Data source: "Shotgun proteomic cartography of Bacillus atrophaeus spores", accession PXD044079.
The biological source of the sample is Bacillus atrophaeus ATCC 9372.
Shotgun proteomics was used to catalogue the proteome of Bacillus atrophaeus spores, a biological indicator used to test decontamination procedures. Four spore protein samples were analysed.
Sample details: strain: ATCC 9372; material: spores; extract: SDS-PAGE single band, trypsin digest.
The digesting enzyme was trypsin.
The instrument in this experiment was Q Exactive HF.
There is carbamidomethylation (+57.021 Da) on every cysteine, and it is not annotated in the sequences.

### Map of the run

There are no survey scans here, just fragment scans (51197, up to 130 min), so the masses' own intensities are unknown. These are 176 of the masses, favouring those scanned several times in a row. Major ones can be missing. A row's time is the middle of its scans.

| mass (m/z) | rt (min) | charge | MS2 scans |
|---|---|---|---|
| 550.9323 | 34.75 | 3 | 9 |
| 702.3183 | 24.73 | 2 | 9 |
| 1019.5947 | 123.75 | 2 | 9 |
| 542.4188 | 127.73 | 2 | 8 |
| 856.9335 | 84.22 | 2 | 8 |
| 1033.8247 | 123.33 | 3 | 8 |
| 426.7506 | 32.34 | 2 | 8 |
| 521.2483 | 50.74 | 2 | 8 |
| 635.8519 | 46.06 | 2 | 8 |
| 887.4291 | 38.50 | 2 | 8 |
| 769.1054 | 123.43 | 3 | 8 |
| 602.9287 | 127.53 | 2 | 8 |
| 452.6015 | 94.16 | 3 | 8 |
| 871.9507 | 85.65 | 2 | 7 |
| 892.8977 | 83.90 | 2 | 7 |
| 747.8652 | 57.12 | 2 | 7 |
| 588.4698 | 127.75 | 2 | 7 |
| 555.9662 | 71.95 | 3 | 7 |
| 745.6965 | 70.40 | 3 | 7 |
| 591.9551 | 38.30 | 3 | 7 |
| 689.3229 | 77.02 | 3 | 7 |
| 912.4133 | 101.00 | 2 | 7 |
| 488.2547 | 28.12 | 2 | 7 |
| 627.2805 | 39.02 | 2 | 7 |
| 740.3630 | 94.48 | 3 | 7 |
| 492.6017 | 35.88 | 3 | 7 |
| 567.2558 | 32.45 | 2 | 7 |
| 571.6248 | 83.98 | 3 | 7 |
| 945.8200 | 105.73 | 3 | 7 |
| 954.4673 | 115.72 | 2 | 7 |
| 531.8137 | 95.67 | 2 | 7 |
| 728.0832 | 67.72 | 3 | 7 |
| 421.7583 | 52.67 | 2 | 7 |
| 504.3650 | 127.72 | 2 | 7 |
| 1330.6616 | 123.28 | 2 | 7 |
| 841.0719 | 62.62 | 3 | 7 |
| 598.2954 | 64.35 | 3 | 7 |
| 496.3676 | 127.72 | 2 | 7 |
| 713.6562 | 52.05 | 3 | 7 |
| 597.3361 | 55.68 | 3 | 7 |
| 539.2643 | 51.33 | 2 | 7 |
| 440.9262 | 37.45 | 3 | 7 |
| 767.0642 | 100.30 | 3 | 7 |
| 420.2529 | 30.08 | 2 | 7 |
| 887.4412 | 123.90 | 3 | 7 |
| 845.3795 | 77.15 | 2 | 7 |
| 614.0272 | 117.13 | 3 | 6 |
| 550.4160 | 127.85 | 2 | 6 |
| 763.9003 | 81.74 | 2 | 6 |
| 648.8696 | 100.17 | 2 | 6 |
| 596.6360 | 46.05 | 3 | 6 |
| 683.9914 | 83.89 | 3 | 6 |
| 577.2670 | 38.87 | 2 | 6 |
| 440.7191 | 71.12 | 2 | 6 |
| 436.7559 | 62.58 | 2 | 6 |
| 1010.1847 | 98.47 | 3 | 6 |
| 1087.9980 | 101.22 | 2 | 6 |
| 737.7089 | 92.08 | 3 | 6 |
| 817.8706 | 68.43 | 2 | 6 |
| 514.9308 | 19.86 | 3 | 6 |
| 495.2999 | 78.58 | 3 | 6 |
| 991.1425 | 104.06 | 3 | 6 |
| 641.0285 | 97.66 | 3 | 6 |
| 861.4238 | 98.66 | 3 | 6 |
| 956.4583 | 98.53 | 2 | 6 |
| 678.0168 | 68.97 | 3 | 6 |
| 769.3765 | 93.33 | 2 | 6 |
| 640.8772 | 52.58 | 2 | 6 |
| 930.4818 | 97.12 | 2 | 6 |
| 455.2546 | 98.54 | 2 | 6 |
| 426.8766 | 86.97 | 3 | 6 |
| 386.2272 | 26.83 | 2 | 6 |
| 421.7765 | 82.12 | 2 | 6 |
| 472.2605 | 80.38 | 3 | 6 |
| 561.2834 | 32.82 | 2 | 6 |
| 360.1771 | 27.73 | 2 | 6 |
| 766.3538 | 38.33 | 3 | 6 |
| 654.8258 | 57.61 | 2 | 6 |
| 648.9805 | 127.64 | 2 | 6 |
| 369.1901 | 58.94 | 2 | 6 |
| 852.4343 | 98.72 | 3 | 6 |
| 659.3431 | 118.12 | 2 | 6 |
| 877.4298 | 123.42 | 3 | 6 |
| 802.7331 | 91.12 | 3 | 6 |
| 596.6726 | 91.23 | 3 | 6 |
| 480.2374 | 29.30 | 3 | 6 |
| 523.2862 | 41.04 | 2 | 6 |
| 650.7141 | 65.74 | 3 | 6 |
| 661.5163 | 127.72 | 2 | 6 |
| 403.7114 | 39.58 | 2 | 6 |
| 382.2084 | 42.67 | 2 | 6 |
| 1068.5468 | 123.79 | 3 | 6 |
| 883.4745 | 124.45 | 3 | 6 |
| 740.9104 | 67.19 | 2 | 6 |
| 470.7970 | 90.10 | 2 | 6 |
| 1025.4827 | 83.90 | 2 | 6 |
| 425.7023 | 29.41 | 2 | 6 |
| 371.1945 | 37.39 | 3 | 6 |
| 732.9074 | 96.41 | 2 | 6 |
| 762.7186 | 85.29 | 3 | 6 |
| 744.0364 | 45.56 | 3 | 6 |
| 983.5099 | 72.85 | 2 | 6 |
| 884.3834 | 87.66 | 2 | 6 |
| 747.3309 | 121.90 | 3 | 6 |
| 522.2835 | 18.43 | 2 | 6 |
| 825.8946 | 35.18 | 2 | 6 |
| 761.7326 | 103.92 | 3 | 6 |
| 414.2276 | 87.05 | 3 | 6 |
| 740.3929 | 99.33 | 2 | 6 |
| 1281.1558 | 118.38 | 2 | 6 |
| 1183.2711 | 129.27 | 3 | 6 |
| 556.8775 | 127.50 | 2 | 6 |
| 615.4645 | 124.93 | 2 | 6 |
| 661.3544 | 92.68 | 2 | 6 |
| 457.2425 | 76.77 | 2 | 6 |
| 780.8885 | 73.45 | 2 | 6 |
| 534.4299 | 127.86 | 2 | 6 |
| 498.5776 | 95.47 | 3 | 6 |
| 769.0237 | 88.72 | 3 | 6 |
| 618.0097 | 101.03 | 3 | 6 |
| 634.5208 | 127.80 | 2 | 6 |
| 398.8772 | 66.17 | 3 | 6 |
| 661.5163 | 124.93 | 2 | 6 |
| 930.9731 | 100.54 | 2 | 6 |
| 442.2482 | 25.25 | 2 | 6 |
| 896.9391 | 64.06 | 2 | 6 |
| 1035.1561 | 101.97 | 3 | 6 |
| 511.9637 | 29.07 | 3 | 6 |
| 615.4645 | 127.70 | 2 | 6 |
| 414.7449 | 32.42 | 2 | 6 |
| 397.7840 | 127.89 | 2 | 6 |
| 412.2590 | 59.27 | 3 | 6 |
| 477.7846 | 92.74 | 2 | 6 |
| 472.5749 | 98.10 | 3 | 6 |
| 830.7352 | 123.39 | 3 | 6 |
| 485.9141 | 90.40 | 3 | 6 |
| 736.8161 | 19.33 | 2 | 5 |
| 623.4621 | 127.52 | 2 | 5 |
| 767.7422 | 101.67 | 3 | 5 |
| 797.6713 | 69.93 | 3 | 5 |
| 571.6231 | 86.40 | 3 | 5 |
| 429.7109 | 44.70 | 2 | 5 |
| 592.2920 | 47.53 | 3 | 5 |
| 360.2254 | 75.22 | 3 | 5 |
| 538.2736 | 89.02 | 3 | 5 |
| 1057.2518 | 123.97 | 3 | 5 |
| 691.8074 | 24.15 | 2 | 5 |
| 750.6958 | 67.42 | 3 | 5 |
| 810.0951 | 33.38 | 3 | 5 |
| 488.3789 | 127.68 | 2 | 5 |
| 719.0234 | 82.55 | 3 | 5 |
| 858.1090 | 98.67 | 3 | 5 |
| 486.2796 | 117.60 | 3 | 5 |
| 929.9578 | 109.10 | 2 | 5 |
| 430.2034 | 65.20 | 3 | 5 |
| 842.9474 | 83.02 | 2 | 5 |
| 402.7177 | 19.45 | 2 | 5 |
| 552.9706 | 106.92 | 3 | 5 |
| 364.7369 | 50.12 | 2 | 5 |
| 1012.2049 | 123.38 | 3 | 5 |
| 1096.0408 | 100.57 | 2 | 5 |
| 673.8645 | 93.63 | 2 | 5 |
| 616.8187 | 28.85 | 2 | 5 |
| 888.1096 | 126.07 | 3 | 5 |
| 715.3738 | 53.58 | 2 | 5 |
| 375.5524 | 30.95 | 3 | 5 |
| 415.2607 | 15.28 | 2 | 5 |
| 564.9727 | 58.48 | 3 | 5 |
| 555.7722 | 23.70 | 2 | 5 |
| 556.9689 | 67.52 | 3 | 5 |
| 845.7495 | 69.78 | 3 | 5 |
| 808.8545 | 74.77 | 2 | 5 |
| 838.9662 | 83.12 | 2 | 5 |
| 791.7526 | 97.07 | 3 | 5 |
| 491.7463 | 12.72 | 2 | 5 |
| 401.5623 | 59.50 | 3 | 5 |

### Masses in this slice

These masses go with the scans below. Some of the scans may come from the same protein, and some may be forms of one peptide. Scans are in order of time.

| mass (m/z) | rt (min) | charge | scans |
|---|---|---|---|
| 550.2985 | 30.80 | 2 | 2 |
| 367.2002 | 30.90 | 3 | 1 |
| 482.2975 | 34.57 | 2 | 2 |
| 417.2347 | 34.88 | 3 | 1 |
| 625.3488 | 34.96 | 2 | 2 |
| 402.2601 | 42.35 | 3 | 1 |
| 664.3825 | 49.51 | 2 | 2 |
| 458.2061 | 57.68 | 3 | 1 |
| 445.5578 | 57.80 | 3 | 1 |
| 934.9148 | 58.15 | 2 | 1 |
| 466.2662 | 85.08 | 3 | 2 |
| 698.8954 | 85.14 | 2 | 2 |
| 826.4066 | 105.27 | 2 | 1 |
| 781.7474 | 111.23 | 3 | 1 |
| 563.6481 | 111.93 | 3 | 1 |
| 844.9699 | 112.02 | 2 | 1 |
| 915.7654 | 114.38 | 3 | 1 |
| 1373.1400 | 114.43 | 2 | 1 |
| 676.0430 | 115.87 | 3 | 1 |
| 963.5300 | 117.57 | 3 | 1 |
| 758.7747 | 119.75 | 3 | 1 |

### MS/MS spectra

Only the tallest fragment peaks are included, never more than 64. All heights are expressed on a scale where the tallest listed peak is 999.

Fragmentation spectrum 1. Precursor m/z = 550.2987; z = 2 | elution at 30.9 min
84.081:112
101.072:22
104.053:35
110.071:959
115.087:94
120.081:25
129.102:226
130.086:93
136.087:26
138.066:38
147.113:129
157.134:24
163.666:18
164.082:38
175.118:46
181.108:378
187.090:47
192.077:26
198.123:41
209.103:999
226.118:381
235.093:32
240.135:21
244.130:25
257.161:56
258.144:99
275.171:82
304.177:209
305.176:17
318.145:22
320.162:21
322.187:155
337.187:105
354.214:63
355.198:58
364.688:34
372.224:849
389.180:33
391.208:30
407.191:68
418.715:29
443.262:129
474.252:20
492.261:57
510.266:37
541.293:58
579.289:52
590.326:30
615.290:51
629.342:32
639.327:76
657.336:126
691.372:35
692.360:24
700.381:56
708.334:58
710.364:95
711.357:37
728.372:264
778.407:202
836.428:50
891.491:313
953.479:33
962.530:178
Interpretation: HAISTFAPQK (99%)
Peaks accounted for: 84.081 = K-NH3 immonium; 101.072 = Q immonium; 110.071 = H immonium; 120.081 = F immonium; 129.102 = y(1)-H2O; 130.086 = y(1)-NH3; 147.113 = y(1); 181.108 = a(2); 198.123 = int(PQ-CO); 209.103 = b(2); 226.118 = int(PQ); 257.161 = y(2)-H2O; 258.144 = y(2)-NH3; 275.171 = y(2); 304.177 = b(3)-H2O; 320.162 = b(6)-H2O++; 322.187 = b(3); 337.187 = y(6)-H2O++; 354.214 = y(3)-H2O; 355.198 = y(3)-NH3; 364.688 = b(7)++; 372.224 = y(3); 391.208 = b(4)-H2O; 407.191 = int(STFA); 443.262 = y(4); 510.266 = b(5); 541.293 = prec-H2O++; 590.326 = y(5); 629.342 = a(6); 639.327 = b(6)-H2O; 657.336 = b(6); 691.372 = y(6); 700.381 = a(7); 710.364 = b(7)-H2O; 728.372 = b(7); 778.407 = y(7); 891.491 = y(8); 953.479 = b(9); 962.530 = y(9)

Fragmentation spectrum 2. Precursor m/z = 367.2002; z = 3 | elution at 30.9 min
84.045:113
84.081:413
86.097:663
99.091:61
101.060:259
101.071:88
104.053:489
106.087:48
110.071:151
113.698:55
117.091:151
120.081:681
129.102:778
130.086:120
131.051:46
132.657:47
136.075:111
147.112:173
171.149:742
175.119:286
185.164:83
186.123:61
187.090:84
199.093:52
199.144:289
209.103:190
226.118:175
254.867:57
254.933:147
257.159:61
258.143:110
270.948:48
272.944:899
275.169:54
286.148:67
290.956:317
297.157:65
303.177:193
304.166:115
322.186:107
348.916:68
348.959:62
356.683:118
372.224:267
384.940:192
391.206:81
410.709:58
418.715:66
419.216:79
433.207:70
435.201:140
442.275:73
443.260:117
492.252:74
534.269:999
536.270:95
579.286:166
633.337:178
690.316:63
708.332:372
The same neutral mass as scan 1, at another charge and at about the same time. Recurring here: that scan's b(2), b(3), y(1), y(2), y(3) and y(4).
Interpretation: HAISTFAPQK (99%)
Peaks accounted for: 84.045 = Q-NH3 immonium; 84.081 = K-NH3 immonium; 86.097 = L/I immonium; 101.071 = Q immonium; 110.071 = H immonium; 120.081 = F immonium; 129.102 = y(1)-H2O; 130.086 = y(1)-NH3; 147.112 = y(1); 209.103 = b(2); 257.159 = y(2)-H2O; 258.143 = y(2)-NH3; 275.169 = y(2); 297.157 = int(APQ); 322.186 = b(3); 372.224 = y(3); 391.206 = b(4)-H2O; 443.260 = y(4); 492.252 = b(5)-H2O

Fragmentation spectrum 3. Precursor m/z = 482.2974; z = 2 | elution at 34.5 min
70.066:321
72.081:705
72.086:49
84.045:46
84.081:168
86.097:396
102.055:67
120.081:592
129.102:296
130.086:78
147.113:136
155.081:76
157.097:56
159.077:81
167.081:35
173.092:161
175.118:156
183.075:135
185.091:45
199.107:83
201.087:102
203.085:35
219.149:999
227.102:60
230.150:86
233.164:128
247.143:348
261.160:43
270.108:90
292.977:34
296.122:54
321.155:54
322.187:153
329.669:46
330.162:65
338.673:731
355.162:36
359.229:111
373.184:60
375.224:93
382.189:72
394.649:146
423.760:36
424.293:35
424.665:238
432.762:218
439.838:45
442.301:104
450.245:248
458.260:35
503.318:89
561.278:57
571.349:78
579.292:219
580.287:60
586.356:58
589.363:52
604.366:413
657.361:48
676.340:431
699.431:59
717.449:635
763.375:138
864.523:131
Interpretation: VFITKVEK (99%)
Peaks accounted for: 72.081 = V immonium; 84.045 = E-H2O immonium; 84.081 = K-NH3 immonium; 86.097 = L/I immonium; 102.055 = E immonium; 120.081 = F immonium; 129.102 = y(1)-H2O; 130.086 = y(1)-NH3; 147.113 = y(1); 219.149 = a(2); 230.150 = int(TK); 233.164 = int(FI-CO); 247.143 = b(2); 261.160 = int(FI); 359.229 = y(6)++; 375.224 = y(3); 423.760 = y(7)-H2O++; 432.762 = y(7)++; 442.301 = int(ITKV); 458.260 = int(TKVE); 503.318 = y(4); 586.356 = y(5)-H2O; 589.363 = b(5); 604.366 = y(5); 699.431 = y(6)-H2O; 717.449 = y(6); 864.523 = y(7)
Looks chimeric with: EASPEQFR/2 at m/z 482.23, with 175.118 = y(1); 201.087 = b(2); 322.187 = y(2); 450.245 = y(3); 579.292 = y(4); 676.340 = y(5); 763.375 = y(6)

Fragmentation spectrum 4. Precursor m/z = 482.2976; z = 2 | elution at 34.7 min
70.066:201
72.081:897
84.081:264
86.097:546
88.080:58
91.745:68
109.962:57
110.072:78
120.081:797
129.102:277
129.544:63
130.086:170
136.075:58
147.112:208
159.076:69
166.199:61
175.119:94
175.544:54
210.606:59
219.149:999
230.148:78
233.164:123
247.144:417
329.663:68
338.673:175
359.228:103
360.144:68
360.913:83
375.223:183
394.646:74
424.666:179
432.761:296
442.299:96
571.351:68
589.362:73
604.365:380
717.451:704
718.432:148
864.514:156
Same precursor as scan 3 and at about the same time. Recurring here: scan 3's b(5), y(1), y(3), y(5), y(6), y(6)++, y(7) and y(7)++.
Interpretation: VFITKVEK (99%)
Peaks accounted for: 72.081 = V immonium; 84.081 = K-NH3 immonium; 86.097 = L/I immonium; 120.081 = F immonium; 129.102 = y(1)-H2O; 130.086 = y(1)-NH3; 147.112 = y(1); 219.149 = a(2); 230.148 = int(TK); 247.144 = b(2); 359.228 = y(6)++; 375.223 = y(3); 432.761 = y(7)++; 442.299 = int(ITKV); 589.362 = b(5); 604.365 = y(5); 717.451 = y(6); 864.514 = y(7)

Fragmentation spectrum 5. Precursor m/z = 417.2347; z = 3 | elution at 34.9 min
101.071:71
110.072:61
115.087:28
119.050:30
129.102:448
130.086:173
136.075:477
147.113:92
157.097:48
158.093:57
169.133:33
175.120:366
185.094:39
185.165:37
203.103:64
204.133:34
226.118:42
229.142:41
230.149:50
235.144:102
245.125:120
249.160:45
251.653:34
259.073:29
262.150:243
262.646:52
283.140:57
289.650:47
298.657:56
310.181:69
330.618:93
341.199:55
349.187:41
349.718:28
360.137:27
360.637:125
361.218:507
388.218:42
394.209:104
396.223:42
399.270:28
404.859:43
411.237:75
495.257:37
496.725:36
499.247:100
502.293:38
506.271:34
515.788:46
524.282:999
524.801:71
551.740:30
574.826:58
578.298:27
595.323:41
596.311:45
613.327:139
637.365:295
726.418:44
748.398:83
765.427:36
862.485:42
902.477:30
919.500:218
Interpretation: TTKGPQIYVSR (99%)
Peaks accounted for: 101.071 = Q immonium; 136.075 = Y immonium; 157.097 = b(3)-H2O++; 158.093 = y(1)-NH3; 175.120 = y(1); 185.094 = b(2)-H2O; 203.103 = b(2); 226.118 = int(PQ); 230.149 = int(TK); 245.125 = y(2)-NH3; 262.150 = y(2); 262.646 = y(4)++; 283.140 = int(GPQ); 298.657 = b(6)-NH3++; 310.181 = y(5)-H2O++; 361.218 = y(3); 388.218 = b(4); 396.223 = int(GPQI); 411.237 = prec-H2O+++; 506.271 = y(4)-H2O; 515.788 = y(9)-NH3++; 524.282 = y(4); 574.826 = y(10)++; 595.323 = b(6)-H2O; 596.311 = b(6)-NH3; 613.327 = b(6); 637.365 = y(5); 726.418 = b(7); 748.398 = y(6)-NH3; 765.427 = y(6); 862.485 = y(7); 902.477 = y(8)-NH3; 919.500 = y(8)

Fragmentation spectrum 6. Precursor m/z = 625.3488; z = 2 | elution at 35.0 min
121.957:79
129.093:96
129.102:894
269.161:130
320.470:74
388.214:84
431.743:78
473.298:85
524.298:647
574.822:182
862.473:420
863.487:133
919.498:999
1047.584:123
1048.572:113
Same neutral mass as scan 5, at another charge and at about the same time. The peaks in common include that scan's b(4), y(7), y(8) and y(10)++.
Interpretation: TTKGPQIYVSR (90%)
Peaks accounted for: 388.214 = b(4); 431.743 = y(7)++; 524.298 = y(9)++; 574.822 = y(10)++; 862.473 = y(7); 919.498 = y(8); 1047.584 = y(9)

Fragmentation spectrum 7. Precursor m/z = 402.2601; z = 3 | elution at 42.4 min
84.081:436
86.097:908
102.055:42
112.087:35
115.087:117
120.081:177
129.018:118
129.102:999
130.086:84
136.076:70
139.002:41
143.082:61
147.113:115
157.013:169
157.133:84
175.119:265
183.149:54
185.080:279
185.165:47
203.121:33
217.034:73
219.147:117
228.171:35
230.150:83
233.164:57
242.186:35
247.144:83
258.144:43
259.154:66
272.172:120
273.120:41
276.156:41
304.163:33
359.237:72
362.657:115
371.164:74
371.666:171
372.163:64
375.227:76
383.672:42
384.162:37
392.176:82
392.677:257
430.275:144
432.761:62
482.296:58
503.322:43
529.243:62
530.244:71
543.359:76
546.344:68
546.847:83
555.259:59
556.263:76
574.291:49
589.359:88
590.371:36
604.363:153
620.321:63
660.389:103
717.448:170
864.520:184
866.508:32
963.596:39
Relative to scan 4, this peptide measures about 241.18 Da heavier. Recurring here: scan 4's y(1), y(3), y(5), y(6), y(7) and y(7)++.
Interpretation: IKVFITKVEK (99%)
Peaks accounted for: 84.081 = K-NH3 immonium; 86.097 = L/I immonium; 102.055 = E immonium; 120.081 = F immonium; 129.102 = y(1)-H2O; 130.086 = y(1)-NH3; 147.113 = y(1); 242.186 = b(2); 258.144 = y(2)-H2O; 276.156 = y(2); 375.227 = y(3); 432.761 = y(7)++; 482.296 = y(8)++; 503.322 = y(4); 546.344 = y(9)++; 546.847 = y(9)++ M+1; 604.363 = y(5); 717.448 = y(6); 864.520 = y(7); 963.596 = y(8)

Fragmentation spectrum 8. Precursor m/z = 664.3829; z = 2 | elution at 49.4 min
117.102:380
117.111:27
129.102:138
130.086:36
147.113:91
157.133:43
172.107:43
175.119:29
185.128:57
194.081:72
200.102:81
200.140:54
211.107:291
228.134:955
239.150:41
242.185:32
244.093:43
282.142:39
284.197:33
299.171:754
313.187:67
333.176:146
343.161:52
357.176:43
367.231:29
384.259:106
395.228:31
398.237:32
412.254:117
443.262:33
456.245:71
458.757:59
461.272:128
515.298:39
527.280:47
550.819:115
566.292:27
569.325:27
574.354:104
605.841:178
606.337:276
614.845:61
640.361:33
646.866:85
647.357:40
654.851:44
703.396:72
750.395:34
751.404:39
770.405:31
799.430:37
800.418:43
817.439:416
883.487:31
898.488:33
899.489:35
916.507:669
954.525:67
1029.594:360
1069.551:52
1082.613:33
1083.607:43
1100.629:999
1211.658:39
Interpretation: VQAIVNELKGEK (99%)
Peaks accounted for: 129.102 = y(1)-H2O; 130.086 = y(1)-NH3; 147.113 = y(1); 157.133 = int(AI-CO); 172.107 = int(QA-CO); 185.128 = int(AI); 200.102 = int(QA); 200.140 = a(2); 211.107 = b(2)-NH3; 228.134 = b(2); 242.185 = int(LK); 244.093 = int(NE); 282.142 = b(3)-NH3; 284.197 = int(AIV); 299.171 = b(3); 313.187 = int(QAI); 333.176 = y(3); 343.161 = int(VNE); 357.176 = int(NEL); 384.259 = a(4); 395.228 = b(4)-NH3; 398.237 = int(AIVN); 412.254 = b(4); 443.262 = y(4)-H2O; 456.245 = int(IVNE); 458.757 = y(8)++; 461.272 = y(4); 515.298 = y(9)++; 550.819 = y(10)++; 574.354 = y(5); 605.841 = y(11)-H2O++; 606.337 = y(11)-NH3++; 614.845 = y(11)++; 703.396 = y(6); 799.430 = y(7)-H2O; 800.418 = y(7)-NH3; 817.439 = y(7); 899.489 = y(8)-NH3; 916.507 = y(8); 1029.594 = y(9); 1082.613 = y(10)-H2O; 1083.607 = y(10)-NH3; 1100.629 = y(10); 1211.658 = y(11)-NH3

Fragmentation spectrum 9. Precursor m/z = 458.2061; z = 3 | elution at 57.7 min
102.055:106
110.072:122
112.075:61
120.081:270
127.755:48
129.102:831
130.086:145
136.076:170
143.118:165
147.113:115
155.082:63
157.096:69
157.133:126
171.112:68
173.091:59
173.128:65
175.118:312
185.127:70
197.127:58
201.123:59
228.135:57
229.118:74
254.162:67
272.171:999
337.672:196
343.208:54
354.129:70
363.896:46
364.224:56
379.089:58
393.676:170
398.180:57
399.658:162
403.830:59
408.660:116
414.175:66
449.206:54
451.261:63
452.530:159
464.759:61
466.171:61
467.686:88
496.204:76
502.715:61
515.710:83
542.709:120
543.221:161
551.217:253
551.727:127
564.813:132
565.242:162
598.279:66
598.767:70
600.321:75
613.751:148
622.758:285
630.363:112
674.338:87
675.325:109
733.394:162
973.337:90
Interpretation: KDVVDEVYDPR, carrying a calcium ion in place of two protons (+37.947 Da) at an undetermined site (90%)
Peaks accounted for: 136.076 = Y immonium; 175.118 = y(1); 254.162 = y(2)-H2O; 272.171 = y(2); 354.129 = b(6)-NH3++; 399.658 = y(6)-H2O++; 408.660 = y(6)++; 452.530 = prec-NH3+++; 466.171 = y(7)++; 515.710 = y(8)++; 542.709 = b(9)-NH3++; 551.217 = b(9)++; 565.242 = y(9)++; 613.751 = y(10)-H2O++; 622.758 = y(10)++

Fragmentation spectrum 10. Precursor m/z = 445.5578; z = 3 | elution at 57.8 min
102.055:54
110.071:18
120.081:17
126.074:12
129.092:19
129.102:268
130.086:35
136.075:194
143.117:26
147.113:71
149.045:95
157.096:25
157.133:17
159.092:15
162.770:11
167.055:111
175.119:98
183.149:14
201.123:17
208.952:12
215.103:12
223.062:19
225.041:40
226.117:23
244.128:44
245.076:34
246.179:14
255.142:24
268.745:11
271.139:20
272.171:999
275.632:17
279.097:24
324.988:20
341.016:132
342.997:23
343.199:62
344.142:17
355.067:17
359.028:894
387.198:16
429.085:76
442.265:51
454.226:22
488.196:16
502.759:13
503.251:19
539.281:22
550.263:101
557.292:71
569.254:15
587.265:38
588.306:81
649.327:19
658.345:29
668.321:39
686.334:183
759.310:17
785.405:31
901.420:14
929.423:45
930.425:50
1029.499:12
Interpretation: KDVVDEVYDPR (99%)
Peaks accounted for: 102.055 = E immonium; 136.075 = Y immonium; 175.119 = y(1); 215.103 = int(DV); 226.117 = b(2)-H2O; 244.128 = b(2); 245.076 = int(DE); 255.142 = y(2)-NH3; 272.171 = y(2); 275.632 = y(4)++; 279.097 = int(YD); 343.199 = b(3); 344.142 = int(VDE); 387.198 = y(3); 442.265 = b(4); 539.281 = b(5)-H2O; 550.263 = y(4); 557.292 = b(5); 649.327 = y(5); 668.321 = b(6)-H2O; 686.334 = b(6); 785.405 = b(7)

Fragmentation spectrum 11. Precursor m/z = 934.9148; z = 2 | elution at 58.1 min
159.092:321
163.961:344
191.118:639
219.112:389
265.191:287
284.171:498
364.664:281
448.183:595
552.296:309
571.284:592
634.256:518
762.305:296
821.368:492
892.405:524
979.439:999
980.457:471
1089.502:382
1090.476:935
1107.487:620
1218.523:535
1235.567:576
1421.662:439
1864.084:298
Interpretation: AFNDWQQSASYSEAHK (99%)
Peaks accounted for: 159.092 = W immonium; 191.118 = a(2); 219.112 = b(2); 284.171 = y(2); 448.183 = b(4); 571.284 = y(5); 634.256 = b(5); 762.305 = b(6); 821.368 = y(7); 892.405 = y(8); 979.439 = y(9); 1089.502 = y(10)-H2O; 1090.476 = y(10)-NH3; 1107.487 = y(10); 1218.523 = y(11)-NH3; 1235.567 = y(11); 1421.662 = y(12)

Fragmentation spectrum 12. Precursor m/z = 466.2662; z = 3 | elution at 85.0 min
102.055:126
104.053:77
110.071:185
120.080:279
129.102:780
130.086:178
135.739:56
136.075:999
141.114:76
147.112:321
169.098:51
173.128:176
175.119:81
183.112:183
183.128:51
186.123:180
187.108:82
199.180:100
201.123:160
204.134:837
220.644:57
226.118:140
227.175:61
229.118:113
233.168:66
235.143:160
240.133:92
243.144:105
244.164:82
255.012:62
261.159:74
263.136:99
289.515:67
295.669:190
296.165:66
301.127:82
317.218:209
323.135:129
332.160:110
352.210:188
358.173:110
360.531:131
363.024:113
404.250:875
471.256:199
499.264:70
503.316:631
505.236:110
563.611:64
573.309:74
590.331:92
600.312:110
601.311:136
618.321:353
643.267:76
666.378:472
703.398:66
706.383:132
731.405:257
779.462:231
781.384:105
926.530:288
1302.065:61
Interpretation: LDNKFIYVSLGK (99%)
Peaks accounted for: 120.080 = F immonium; 129.102 = y(1)-H2O; 130.086 = y(1)-NH3; 136.075 = Y immonium; 147.112 = y(1); 186.123 = y(2)-H2O; 187.108 = y(2)-NH3; 201.123 = a(2); 204.134 = y(2); 229.118 = b(2); 235.143 = int(YV-CO); 243.144 = int(NK); 261.159 = int(FI); 263.136 = int(YV); 317.218 = y(3); 358.173 = int(DNK); 404.250 = y(4); 471.256 = b(4); 503.316 = y(5); 505.236 = int(DNKF); 590.331 = a(5); 600.312 = b(5)-H2O; 618.321 = b(5); 666.378 = y(6); 731.405 = b(6); 779.462 = y(7); 926.530 = y(8)

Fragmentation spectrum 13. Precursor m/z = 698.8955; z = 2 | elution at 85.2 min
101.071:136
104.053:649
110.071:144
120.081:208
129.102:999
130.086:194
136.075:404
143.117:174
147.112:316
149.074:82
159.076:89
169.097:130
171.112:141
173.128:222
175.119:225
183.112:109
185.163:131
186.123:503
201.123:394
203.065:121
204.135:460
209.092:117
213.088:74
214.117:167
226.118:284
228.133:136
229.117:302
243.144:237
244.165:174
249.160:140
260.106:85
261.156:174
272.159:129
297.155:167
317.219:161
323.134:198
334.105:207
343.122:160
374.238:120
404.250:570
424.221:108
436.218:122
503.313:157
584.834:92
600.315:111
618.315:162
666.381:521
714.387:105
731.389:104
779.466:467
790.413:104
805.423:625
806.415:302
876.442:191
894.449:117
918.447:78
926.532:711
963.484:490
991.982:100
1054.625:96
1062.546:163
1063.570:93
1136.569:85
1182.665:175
The same neutral mass as scan 12, at another charge and at about the same time. The peaks in common include that scan's y(1), y(2), y(3), y(4), y(5), y(6), y(7) and y(8).
Interpretation: LDNKFIYVSLGK (99%)
Peaks accounted for: 120.081 = F immonium; 129.102 = y(1)-H2O; 130.086 = y(1)-NH3; 136.075 = Y immonium; 147.112 = y(1); 186.123 = y(2)-H2O; 201.123 = a(2); 204.135 = y(2); 229.117 = b(2); 317.219 = y(3); 404.250 = y(4); 424.221 = int(FIY); 503.313 = y(5); 584.834 = y(10)++; 600.315 = b(5)-H2O; 618.315 = b(5); 666.381 = y(6); 714.387 = b(6)-NH3; 779.466 = y(7); 926.532 = y(8); 1054.625 = y(9); 1062.546 = b(9)-H2O

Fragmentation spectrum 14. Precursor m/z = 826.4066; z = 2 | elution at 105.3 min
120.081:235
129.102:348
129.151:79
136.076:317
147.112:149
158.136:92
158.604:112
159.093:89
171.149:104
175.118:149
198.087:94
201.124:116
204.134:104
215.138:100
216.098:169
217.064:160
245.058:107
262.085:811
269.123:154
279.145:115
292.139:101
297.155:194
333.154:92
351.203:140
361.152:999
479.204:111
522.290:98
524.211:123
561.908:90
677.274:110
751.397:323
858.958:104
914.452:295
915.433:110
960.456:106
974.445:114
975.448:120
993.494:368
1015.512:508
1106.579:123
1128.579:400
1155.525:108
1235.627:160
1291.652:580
Interpretation: M[Oxidation]NVYITYGTADFLK (99%)
Peaks accounted for: 120.081 = F immonium; 129.102 = y(1)-H2O; 136.076 = Y immonium; 147.112 = y(1); 198.087 = b(2)-CH4SO; 215.138 = int(IT); 245.058 = b(2)-NH3; 262.085 = b(2); 297.155 = b(3)-CH4SO; 333.154 = a(3); 361.152 = b(3); 522.290 = y(4); 524.211 = b(4); 751.397 = y(7); 914.452 = y(8); 1015.512 = y(9); 1128.579 = y(10); 1291.652 = y(11)

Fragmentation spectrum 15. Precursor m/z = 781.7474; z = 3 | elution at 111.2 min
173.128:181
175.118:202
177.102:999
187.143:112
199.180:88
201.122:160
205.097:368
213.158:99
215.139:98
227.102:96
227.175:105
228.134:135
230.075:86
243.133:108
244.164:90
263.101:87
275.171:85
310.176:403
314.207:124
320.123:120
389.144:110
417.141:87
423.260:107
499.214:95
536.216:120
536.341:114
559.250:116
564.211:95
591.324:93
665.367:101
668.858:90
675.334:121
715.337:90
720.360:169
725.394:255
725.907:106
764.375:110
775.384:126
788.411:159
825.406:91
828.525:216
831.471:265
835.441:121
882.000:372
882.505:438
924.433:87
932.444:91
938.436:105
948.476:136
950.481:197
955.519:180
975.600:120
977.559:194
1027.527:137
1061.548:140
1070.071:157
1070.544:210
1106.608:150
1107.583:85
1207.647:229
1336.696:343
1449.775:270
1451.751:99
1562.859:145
Interpretation: GFDNFTVLLETEGKQQLIYK (99%)
Peaks accounted for: 173.128 = int(TV-CO); 177.102 = a(2); 199.180 = int(LL-CO); 201.122 = int(TV); 205.097 = b(2); 213.158 = int(VL); 215.139 = int(LE-CO); 227.175 = int(LL); 230.075 = int(DN); 243.133 = int(LE); 263.101 = int(FD); 310.176 = y(2); 314.207 = int(TVL); 320.123 = b(3); 417.141 = b(4)-NH3; 423.260 = y(3); 536.341 = y(4); 564.211 = b(5)-NH3; 668.858 = y(11)++; 725.394 = y(12)++; 831.471 = y(14)++; 882.000 = y(15)++; 882.505 = y(15)++ M+1; 955.519 = y(16)++; 977.559 = y(8); 1061.548 = y(18)-NH3++; 1070.071 = y(18)++; 1106.608 = y(9); 1207.647 = y(10); 1336.696 = y(11); 1449.775 = y(12); 1562.859 = y(13)

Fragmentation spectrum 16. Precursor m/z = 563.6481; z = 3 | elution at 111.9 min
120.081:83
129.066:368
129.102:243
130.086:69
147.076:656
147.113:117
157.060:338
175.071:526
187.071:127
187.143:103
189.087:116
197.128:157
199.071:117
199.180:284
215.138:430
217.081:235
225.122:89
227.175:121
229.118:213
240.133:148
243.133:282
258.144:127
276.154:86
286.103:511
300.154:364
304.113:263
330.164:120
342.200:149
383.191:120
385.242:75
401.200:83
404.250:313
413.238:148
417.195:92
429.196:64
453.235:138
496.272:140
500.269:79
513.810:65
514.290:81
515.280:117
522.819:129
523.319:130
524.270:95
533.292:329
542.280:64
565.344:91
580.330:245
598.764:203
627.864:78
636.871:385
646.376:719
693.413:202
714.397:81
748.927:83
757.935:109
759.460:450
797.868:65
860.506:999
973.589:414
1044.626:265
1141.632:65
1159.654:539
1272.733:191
Interpretation: SSELLDALTILEKEK (99%)
Peaks accounted for: 129.102 = y(1)-H2O; 130.086 = y(1)-NH3; 147.076 = a(2); 147.113 = y(1); 157.060 = b(2)-H2O; 175.071 = b(2); 187.071 = int(DA); 187.143 = int(LT-CO); 189.087 = int(SE-CO); 197.128 = int(LT-H2O); 199.071 = int(SE-H2O); 199.180 = int(LL-CO); 215.138 = int(LT); 217.081 = int(SE); 225.122 = int(EL-H2O); 227.175 = int(LL); 229.118 = int(LD); 243.133 = int(EL); 258.144 = y(2)-H2O; 276.154 = y(2); 286.103 = b(3)-H2O; 300.154 = int(LDA); 304.113 = b(3); 330.164 = int(SEL); 342.200 = int(LLD); 401.200 = int(DALT); 404.250 = y(3); 413.238 = int(LLDA); 417.195 = b(4); 500.269 = int(LEKE); 513.810 = y(9)-H2O++; 515.280 = y(4)-H2O; 522.819 = y(9)++; 523.319 = y(9)++ M+1; 533.292 = y(4); 580.330 = y(10)++; 627.864 = y(11)-H2O++; 636.871 = y(11)++; 646.376 = y(5); 693.413 = y(12)++; 748.927 = y(13)-H2O++; 757.935 = y(13)++; 759.460 = y(6); 860.506 = y(7); 973.589 = y(8); 1044.626 = y(9); 1159.654 = y(10); 1272.733 = y(11)

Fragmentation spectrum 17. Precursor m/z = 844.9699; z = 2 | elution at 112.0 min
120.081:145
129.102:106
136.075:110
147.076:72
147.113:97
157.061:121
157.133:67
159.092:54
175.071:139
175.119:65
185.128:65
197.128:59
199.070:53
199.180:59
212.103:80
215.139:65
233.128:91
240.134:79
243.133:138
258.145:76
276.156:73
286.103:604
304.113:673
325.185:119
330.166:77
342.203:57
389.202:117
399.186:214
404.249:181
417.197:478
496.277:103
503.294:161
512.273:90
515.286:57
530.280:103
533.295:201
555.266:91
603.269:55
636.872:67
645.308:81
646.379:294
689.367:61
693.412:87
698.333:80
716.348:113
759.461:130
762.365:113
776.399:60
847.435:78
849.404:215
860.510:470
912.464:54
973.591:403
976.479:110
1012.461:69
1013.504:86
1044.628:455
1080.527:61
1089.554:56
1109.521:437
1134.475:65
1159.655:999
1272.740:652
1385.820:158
The same neutral mass as scan 16, at another charge and at about the same time. Shared peaks include that scan's y(6), y(7), y(8), y(9), y(10), y(11), y(11)++ and y(12)++.
Interpretation: SSELLDALTILEKEK (99%)
Peaks accounted for: 129.102 = y(1)-H2O; 147.076 = a(2); 147.113 = y(1); 157.061 = b(2)-H2O; 157.133 = int(AL-CO); 175.071 = b(2); 185.128 = int(AL); 197.128 = int(LT-H2O); 215.139 = int(LT); 243.133 = int(EL); 258.145 = y(2)-H2O; 276.156 = y(2); 286.103 = b(3)-H2O; 304.113 = b(3); 330.166 = int(SEL); 342.203 = int(LLD); 389.202 = a(4); 399.186 = b(4)-H2O; 404.249 = y(3); 417.197 = b(4); 512.273 = b(5)-H2O; 515.286 = y(4)-H2O; 530.280 = b(5); 533.295 = y(4); 636.872 = y(11)++; 645.308 = b(6); 646.379 = y(5); 693.412 = y(12)++; 698.333 = b(7)-H2O; 716.348 = b(7); 759.461 = y(6); 860.510 = y(7); 912.464 = b(9)-H2O; 973.591 = y(8); 1044.628 = y(9); 1159.655 = y(10); 1272.740 = y(11); 1385.820 = y(12)

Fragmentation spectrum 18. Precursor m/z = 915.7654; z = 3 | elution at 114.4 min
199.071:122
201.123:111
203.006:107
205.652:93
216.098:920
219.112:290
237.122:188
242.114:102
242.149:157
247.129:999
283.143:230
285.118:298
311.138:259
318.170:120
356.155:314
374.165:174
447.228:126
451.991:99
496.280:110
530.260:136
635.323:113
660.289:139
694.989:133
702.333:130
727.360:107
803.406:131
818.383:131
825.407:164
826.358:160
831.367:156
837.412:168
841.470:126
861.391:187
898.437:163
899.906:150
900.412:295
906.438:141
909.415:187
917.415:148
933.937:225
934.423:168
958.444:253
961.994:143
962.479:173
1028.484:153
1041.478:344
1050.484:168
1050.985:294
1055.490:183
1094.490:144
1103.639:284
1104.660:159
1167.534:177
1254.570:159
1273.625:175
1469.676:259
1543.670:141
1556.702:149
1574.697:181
Interpretation: NTSAGIDTTSMFSRPSYVTTYFAVE (90%)
Peaks accounted for: 199.071 = b(2)-NH3; 201.123 = int(VT); 216.098 = b(2); 219.112 = int(FA); 242.149 = int(AGI); 247.129 = y(2); 283.143 = int(YF-CO); 285.118 = b(3)-H2O; 311.138 = int(YF); 318.170 = y(3); 356.155 = b(4)-H2O; 374.165 = b(4); 447.228 = y(4)-H2O; 818.383 = b(16)-H2O++; 825.407 = y(14)-NH3++; 861.391 = b(9); 899.906 = b(17)-H2O++; 900.412 = b(17)-NH3++; 933.937 = y(16)-H2O++; 934.423 = y(16)-NH3++; 958.444 = b(18)++; 1050.484 = b(20)-H2O++; 1050.985 = b(20)-NH3++; 1469.676 = b(14)

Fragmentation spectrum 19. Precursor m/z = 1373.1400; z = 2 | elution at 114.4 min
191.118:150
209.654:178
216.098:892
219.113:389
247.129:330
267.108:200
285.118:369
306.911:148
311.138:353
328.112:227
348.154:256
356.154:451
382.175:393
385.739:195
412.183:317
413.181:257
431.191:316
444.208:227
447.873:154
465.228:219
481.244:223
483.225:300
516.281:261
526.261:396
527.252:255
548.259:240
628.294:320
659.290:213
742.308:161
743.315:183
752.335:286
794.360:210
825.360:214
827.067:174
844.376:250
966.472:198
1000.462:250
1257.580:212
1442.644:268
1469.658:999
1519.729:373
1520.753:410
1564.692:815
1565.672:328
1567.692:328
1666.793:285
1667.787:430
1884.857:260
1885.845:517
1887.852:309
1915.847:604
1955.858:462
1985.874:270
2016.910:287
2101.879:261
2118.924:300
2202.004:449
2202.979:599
Same neutral mass as scan 18, in a different charge state and at about the same time. Shared peaks include scan 18's b(2), b(14) and y(2).
Interpretation: NTSAGIDTTSMFSRPSYVTTYFAVE (99%)
Peaks accounted for: 191.118 = int(FA-CO); 216.098 = b(2); 219.113 = int(FA); 247.129 = y(2); 285.118 = b(3)-H2O; 311.138 = int(YF); 348.154 = int(PSY); 356.154 = b(4)-H2O; 382.175 = int(YFA); 412.183 = int(TYF); 413.181 = b(5)-H2O; 431.191 = b(5); 465.228 = y(4); 526.261 = b(6)-H2O; 527.252 = b(6)-NH3; 628.294 = y(5); 659.290 = b(7); 743.315 = b(8)-NH3; 844.376 = b(9)-NH3; 1000.462 = b(19)-NH3++; 1469.658 = b(14); 1519.729 = y(13); 1666.793 = y(14); 1667.787 = y(14) M+1; 1884.857 = y(16); 1885.845 = y(16) M+1; 1915.847 = b(18); 1985.874 = y(17); 2016.910 = b(19); 2202.004 = y(19)

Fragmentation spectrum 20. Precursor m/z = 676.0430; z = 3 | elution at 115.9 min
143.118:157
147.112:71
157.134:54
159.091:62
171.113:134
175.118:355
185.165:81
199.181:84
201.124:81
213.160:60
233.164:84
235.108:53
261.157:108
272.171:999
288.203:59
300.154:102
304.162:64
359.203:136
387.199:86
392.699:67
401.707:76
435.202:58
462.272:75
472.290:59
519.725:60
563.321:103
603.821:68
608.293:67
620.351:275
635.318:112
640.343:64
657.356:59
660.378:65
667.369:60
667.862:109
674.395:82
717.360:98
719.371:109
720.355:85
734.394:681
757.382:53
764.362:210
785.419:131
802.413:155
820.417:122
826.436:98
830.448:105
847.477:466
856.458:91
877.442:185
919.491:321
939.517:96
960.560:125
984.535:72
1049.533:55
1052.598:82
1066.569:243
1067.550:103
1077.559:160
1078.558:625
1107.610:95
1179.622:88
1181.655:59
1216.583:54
Interpretation: KENTFVTVFLLNGFQLR (99%)
Peaks accounted for: 175.118 = y(1); 288.203 = y(2); 401.707 = b(7)-H2O++; 620.351 = y(5); 717.360 = y(6)-NH3; 719.371 = b(6); 734.394 = y(6); 802.413 = b(7)-H2O; 820.417 = b(7); 830.448 = y(7)-NH3; 847.477 = y(7); 919.491 = b(8); 960.560 = y(8); 1049.533 = b(9)-NH3

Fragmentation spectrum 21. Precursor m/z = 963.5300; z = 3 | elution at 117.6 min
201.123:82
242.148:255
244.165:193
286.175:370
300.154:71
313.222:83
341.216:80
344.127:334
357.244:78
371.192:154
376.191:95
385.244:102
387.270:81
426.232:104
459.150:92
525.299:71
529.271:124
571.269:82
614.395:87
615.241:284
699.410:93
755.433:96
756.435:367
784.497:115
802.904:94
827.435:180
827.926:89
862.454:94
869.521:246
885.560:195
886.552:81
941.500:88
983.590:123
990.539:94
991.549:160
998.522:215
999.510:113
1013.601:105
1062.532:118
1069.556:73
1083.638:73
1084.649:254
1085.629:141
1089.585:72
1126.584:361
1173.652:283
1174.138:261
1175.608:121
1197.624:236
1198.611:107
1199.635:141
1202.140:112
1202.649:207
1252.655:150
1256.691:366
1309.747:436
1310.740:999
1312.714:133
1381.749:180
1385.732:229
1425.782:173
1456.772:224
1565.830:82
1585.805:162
Interpretation: TALVTGPGTGIGQGIAIALAGAGADIIGTSHK (90%)
Peaks accounted for: 242.148 = int(GIA); 286.175 = b(3); 300.154 = int(ADI); 385.244 = b(4); 426.232 = int(PGTGI); 525.299 = b(6)-H2O; 529.271 = y(5); 755.433 = y(7); 941.500 = y(9); 998.522 = y(10); 1069.556 = y(11); 1126.584 = y(12); 1173.652 = y(26)++; 1197.624 = y(13); 1202.140 = y(27)++; 1202.649 = y(27)++ M+1; 1252.655 = y(28)++; 1381.749 = y(15); 1385.732 = y(31)-NH3++

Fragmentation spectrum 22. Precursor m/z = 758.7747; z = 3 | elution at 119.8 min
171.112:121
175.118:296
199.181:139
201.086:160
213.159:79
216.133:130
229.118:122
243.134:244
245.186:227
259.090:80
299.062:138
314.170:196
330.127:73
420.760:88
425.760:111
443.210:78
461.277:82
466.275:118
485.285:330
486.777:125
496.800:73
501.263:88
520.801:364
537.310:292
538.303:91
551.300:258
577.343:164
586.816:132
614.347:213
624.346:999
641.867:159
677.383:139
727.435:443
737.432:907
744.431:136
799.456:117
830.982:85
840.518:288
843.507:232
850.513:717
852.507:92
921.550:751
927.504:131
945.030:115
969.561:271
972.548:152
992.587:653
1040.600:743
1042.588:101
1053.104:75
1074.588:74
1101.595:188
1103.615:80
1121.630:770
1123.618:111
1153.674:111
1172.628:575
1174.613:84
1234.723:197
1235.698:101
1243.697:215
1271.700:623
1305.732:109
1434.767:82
Interpretation: GISKDIIIEAIEAALISAYKR (99%)
Peaks accounted for: 171.112 = b(2); 175.118 = y(1); 201.086 = int(EA); 216.133 = int(SK); 229.118 = int(DI); 243.134 = int(IE); 314.170 = int(IEA); 420.760 = b(8)++; 425.760 = y(7)++; 443.210 = int(EAIE); 461.277 = y(8)++; 466.275 = y(3); 485.285 = b(9)++; 496.800 = y(9)++; 501.263 = b(5); 520.801 = b(10)++; 537.310 = y(4); 577.343 = b(11)++; 614.347 = b(6); 624.346 = y(5); 641.867 = b(12)++; 677.383 = b(13)++; 727.435 = b(7); 737.432 = y(6); 830.982 = y(15)++; 840.518 = b(8); 850.513 = y(7); 921.550 = y(8); 945.030 = y(17)++; 969.561 = b(9); 992.587 = y(9); 1040.600 = b(10); 1103.615 = y(10)-H2O; 1121.630 = y(10); 1153.674 = b(11); 1234.723 = y(11); 1305.732 = y(12); 1434.767 = y(13)
Looks chimeric with: FRLVEVVEEAVII/2 at m/z 758.44, with 245.186 = y(2); 843.507 = b(7); 972.548 = b(8); 1101.595 = b(9); 1172.628 = b(10); 1271.700 = b(11)

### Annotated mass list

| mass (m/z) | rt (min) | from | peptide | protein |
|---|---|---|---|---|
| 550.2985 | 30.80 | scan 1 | HAISTFAPQK | hfq |
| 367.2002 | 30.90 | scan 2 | HAISTFAPQK | hfq |
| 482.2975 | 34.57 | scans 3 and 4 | VFITKVEK | nusA |
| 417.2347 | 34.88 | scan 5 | TTKGPQIYVSR | nusA |
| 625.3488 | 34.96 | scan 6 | TTKGPQIYVSR | nusA |
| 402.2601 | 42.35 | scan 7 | IKVFITKVEK | nusA |
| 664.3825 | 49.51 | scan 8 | VQAIVNELKGEK | nusA |
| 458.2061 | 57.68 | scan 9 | KDVVDEVYDPR, carrying a calcium ion in place of two protons (+37.947 Da) at an undetermined site | nusA |
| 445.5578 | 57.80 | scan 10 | KDVVDEVYDPR | nusA |
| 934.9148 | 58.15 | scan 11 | AFNDWQQSASYSEAHK | ABM domain-containing protein (A0ABM5LUL3) |
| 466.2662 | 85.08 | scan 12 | LDNKFIYVSLGK | nusA |
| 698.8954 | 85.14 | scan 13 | LDNKFIYVSLGK | nusA |
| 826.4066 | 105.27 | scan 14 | M[Oxidation]NVYITYGTADFLK | ABM domain-containing protein (A0ABM5LUL3) |
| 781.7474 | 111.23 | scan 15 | GFDNFTVLLETEGKQQLIYK | hfq |
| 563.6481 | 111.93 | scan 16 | SSELLDALTILEKEK | nusA |
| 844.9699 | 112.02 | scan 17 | SSELLDALTILEKEK | nusA |
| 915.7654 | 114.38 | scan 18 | NTSAGIDTTSMFSRPSYVTTYFAVE | ABM domain-containing protein (A0ABM5LUL3) |
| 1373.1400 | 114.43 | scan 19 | NTSAGIDTTSMFSRPSYVTTYFAVE | ABM domain-containing protein (A0ABM5LUL3) |
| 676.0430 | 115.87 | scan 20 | KENTFVTVFLLNGFQLR | hfq |
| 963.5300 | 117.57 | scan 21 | TALVTGPGTGIGQGIAIALAGAGADIIGTSHK | 2-deoxy-D-gluconate 3-dehydrogenase (A0ABM5LXP2) |
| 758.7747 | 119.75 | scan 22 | GISKDIIIEAIEAALISAYKR | nusA |

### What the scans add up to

- Scans 1, 2, 15 and 20: 3 peptides of RNA-binding protein Hfq (hfq, A0ABM5LWJ5). These scans cover residues 16-32 and 37-66 of its 73 residues.
- Scans 3, 4, 5, 6, 7, 8, 9, 10, 12, 13, 16, 17 and 22: 8 peptides of Transcription termination/antitermination protein NusA (nusA, A0ABM5LWM3). These scans cover residues 2-37, 62-72, 145-156, 178-198 and 258-269 of its 372 residues.
- Scans 11, 14, 18 and 19: 3 peptides of ABM domain-containing protein (BATR1942_02675, A0ABM5LUL3). These scans cover residues 1-14, 124-139 and 142-166 of its 166 residues.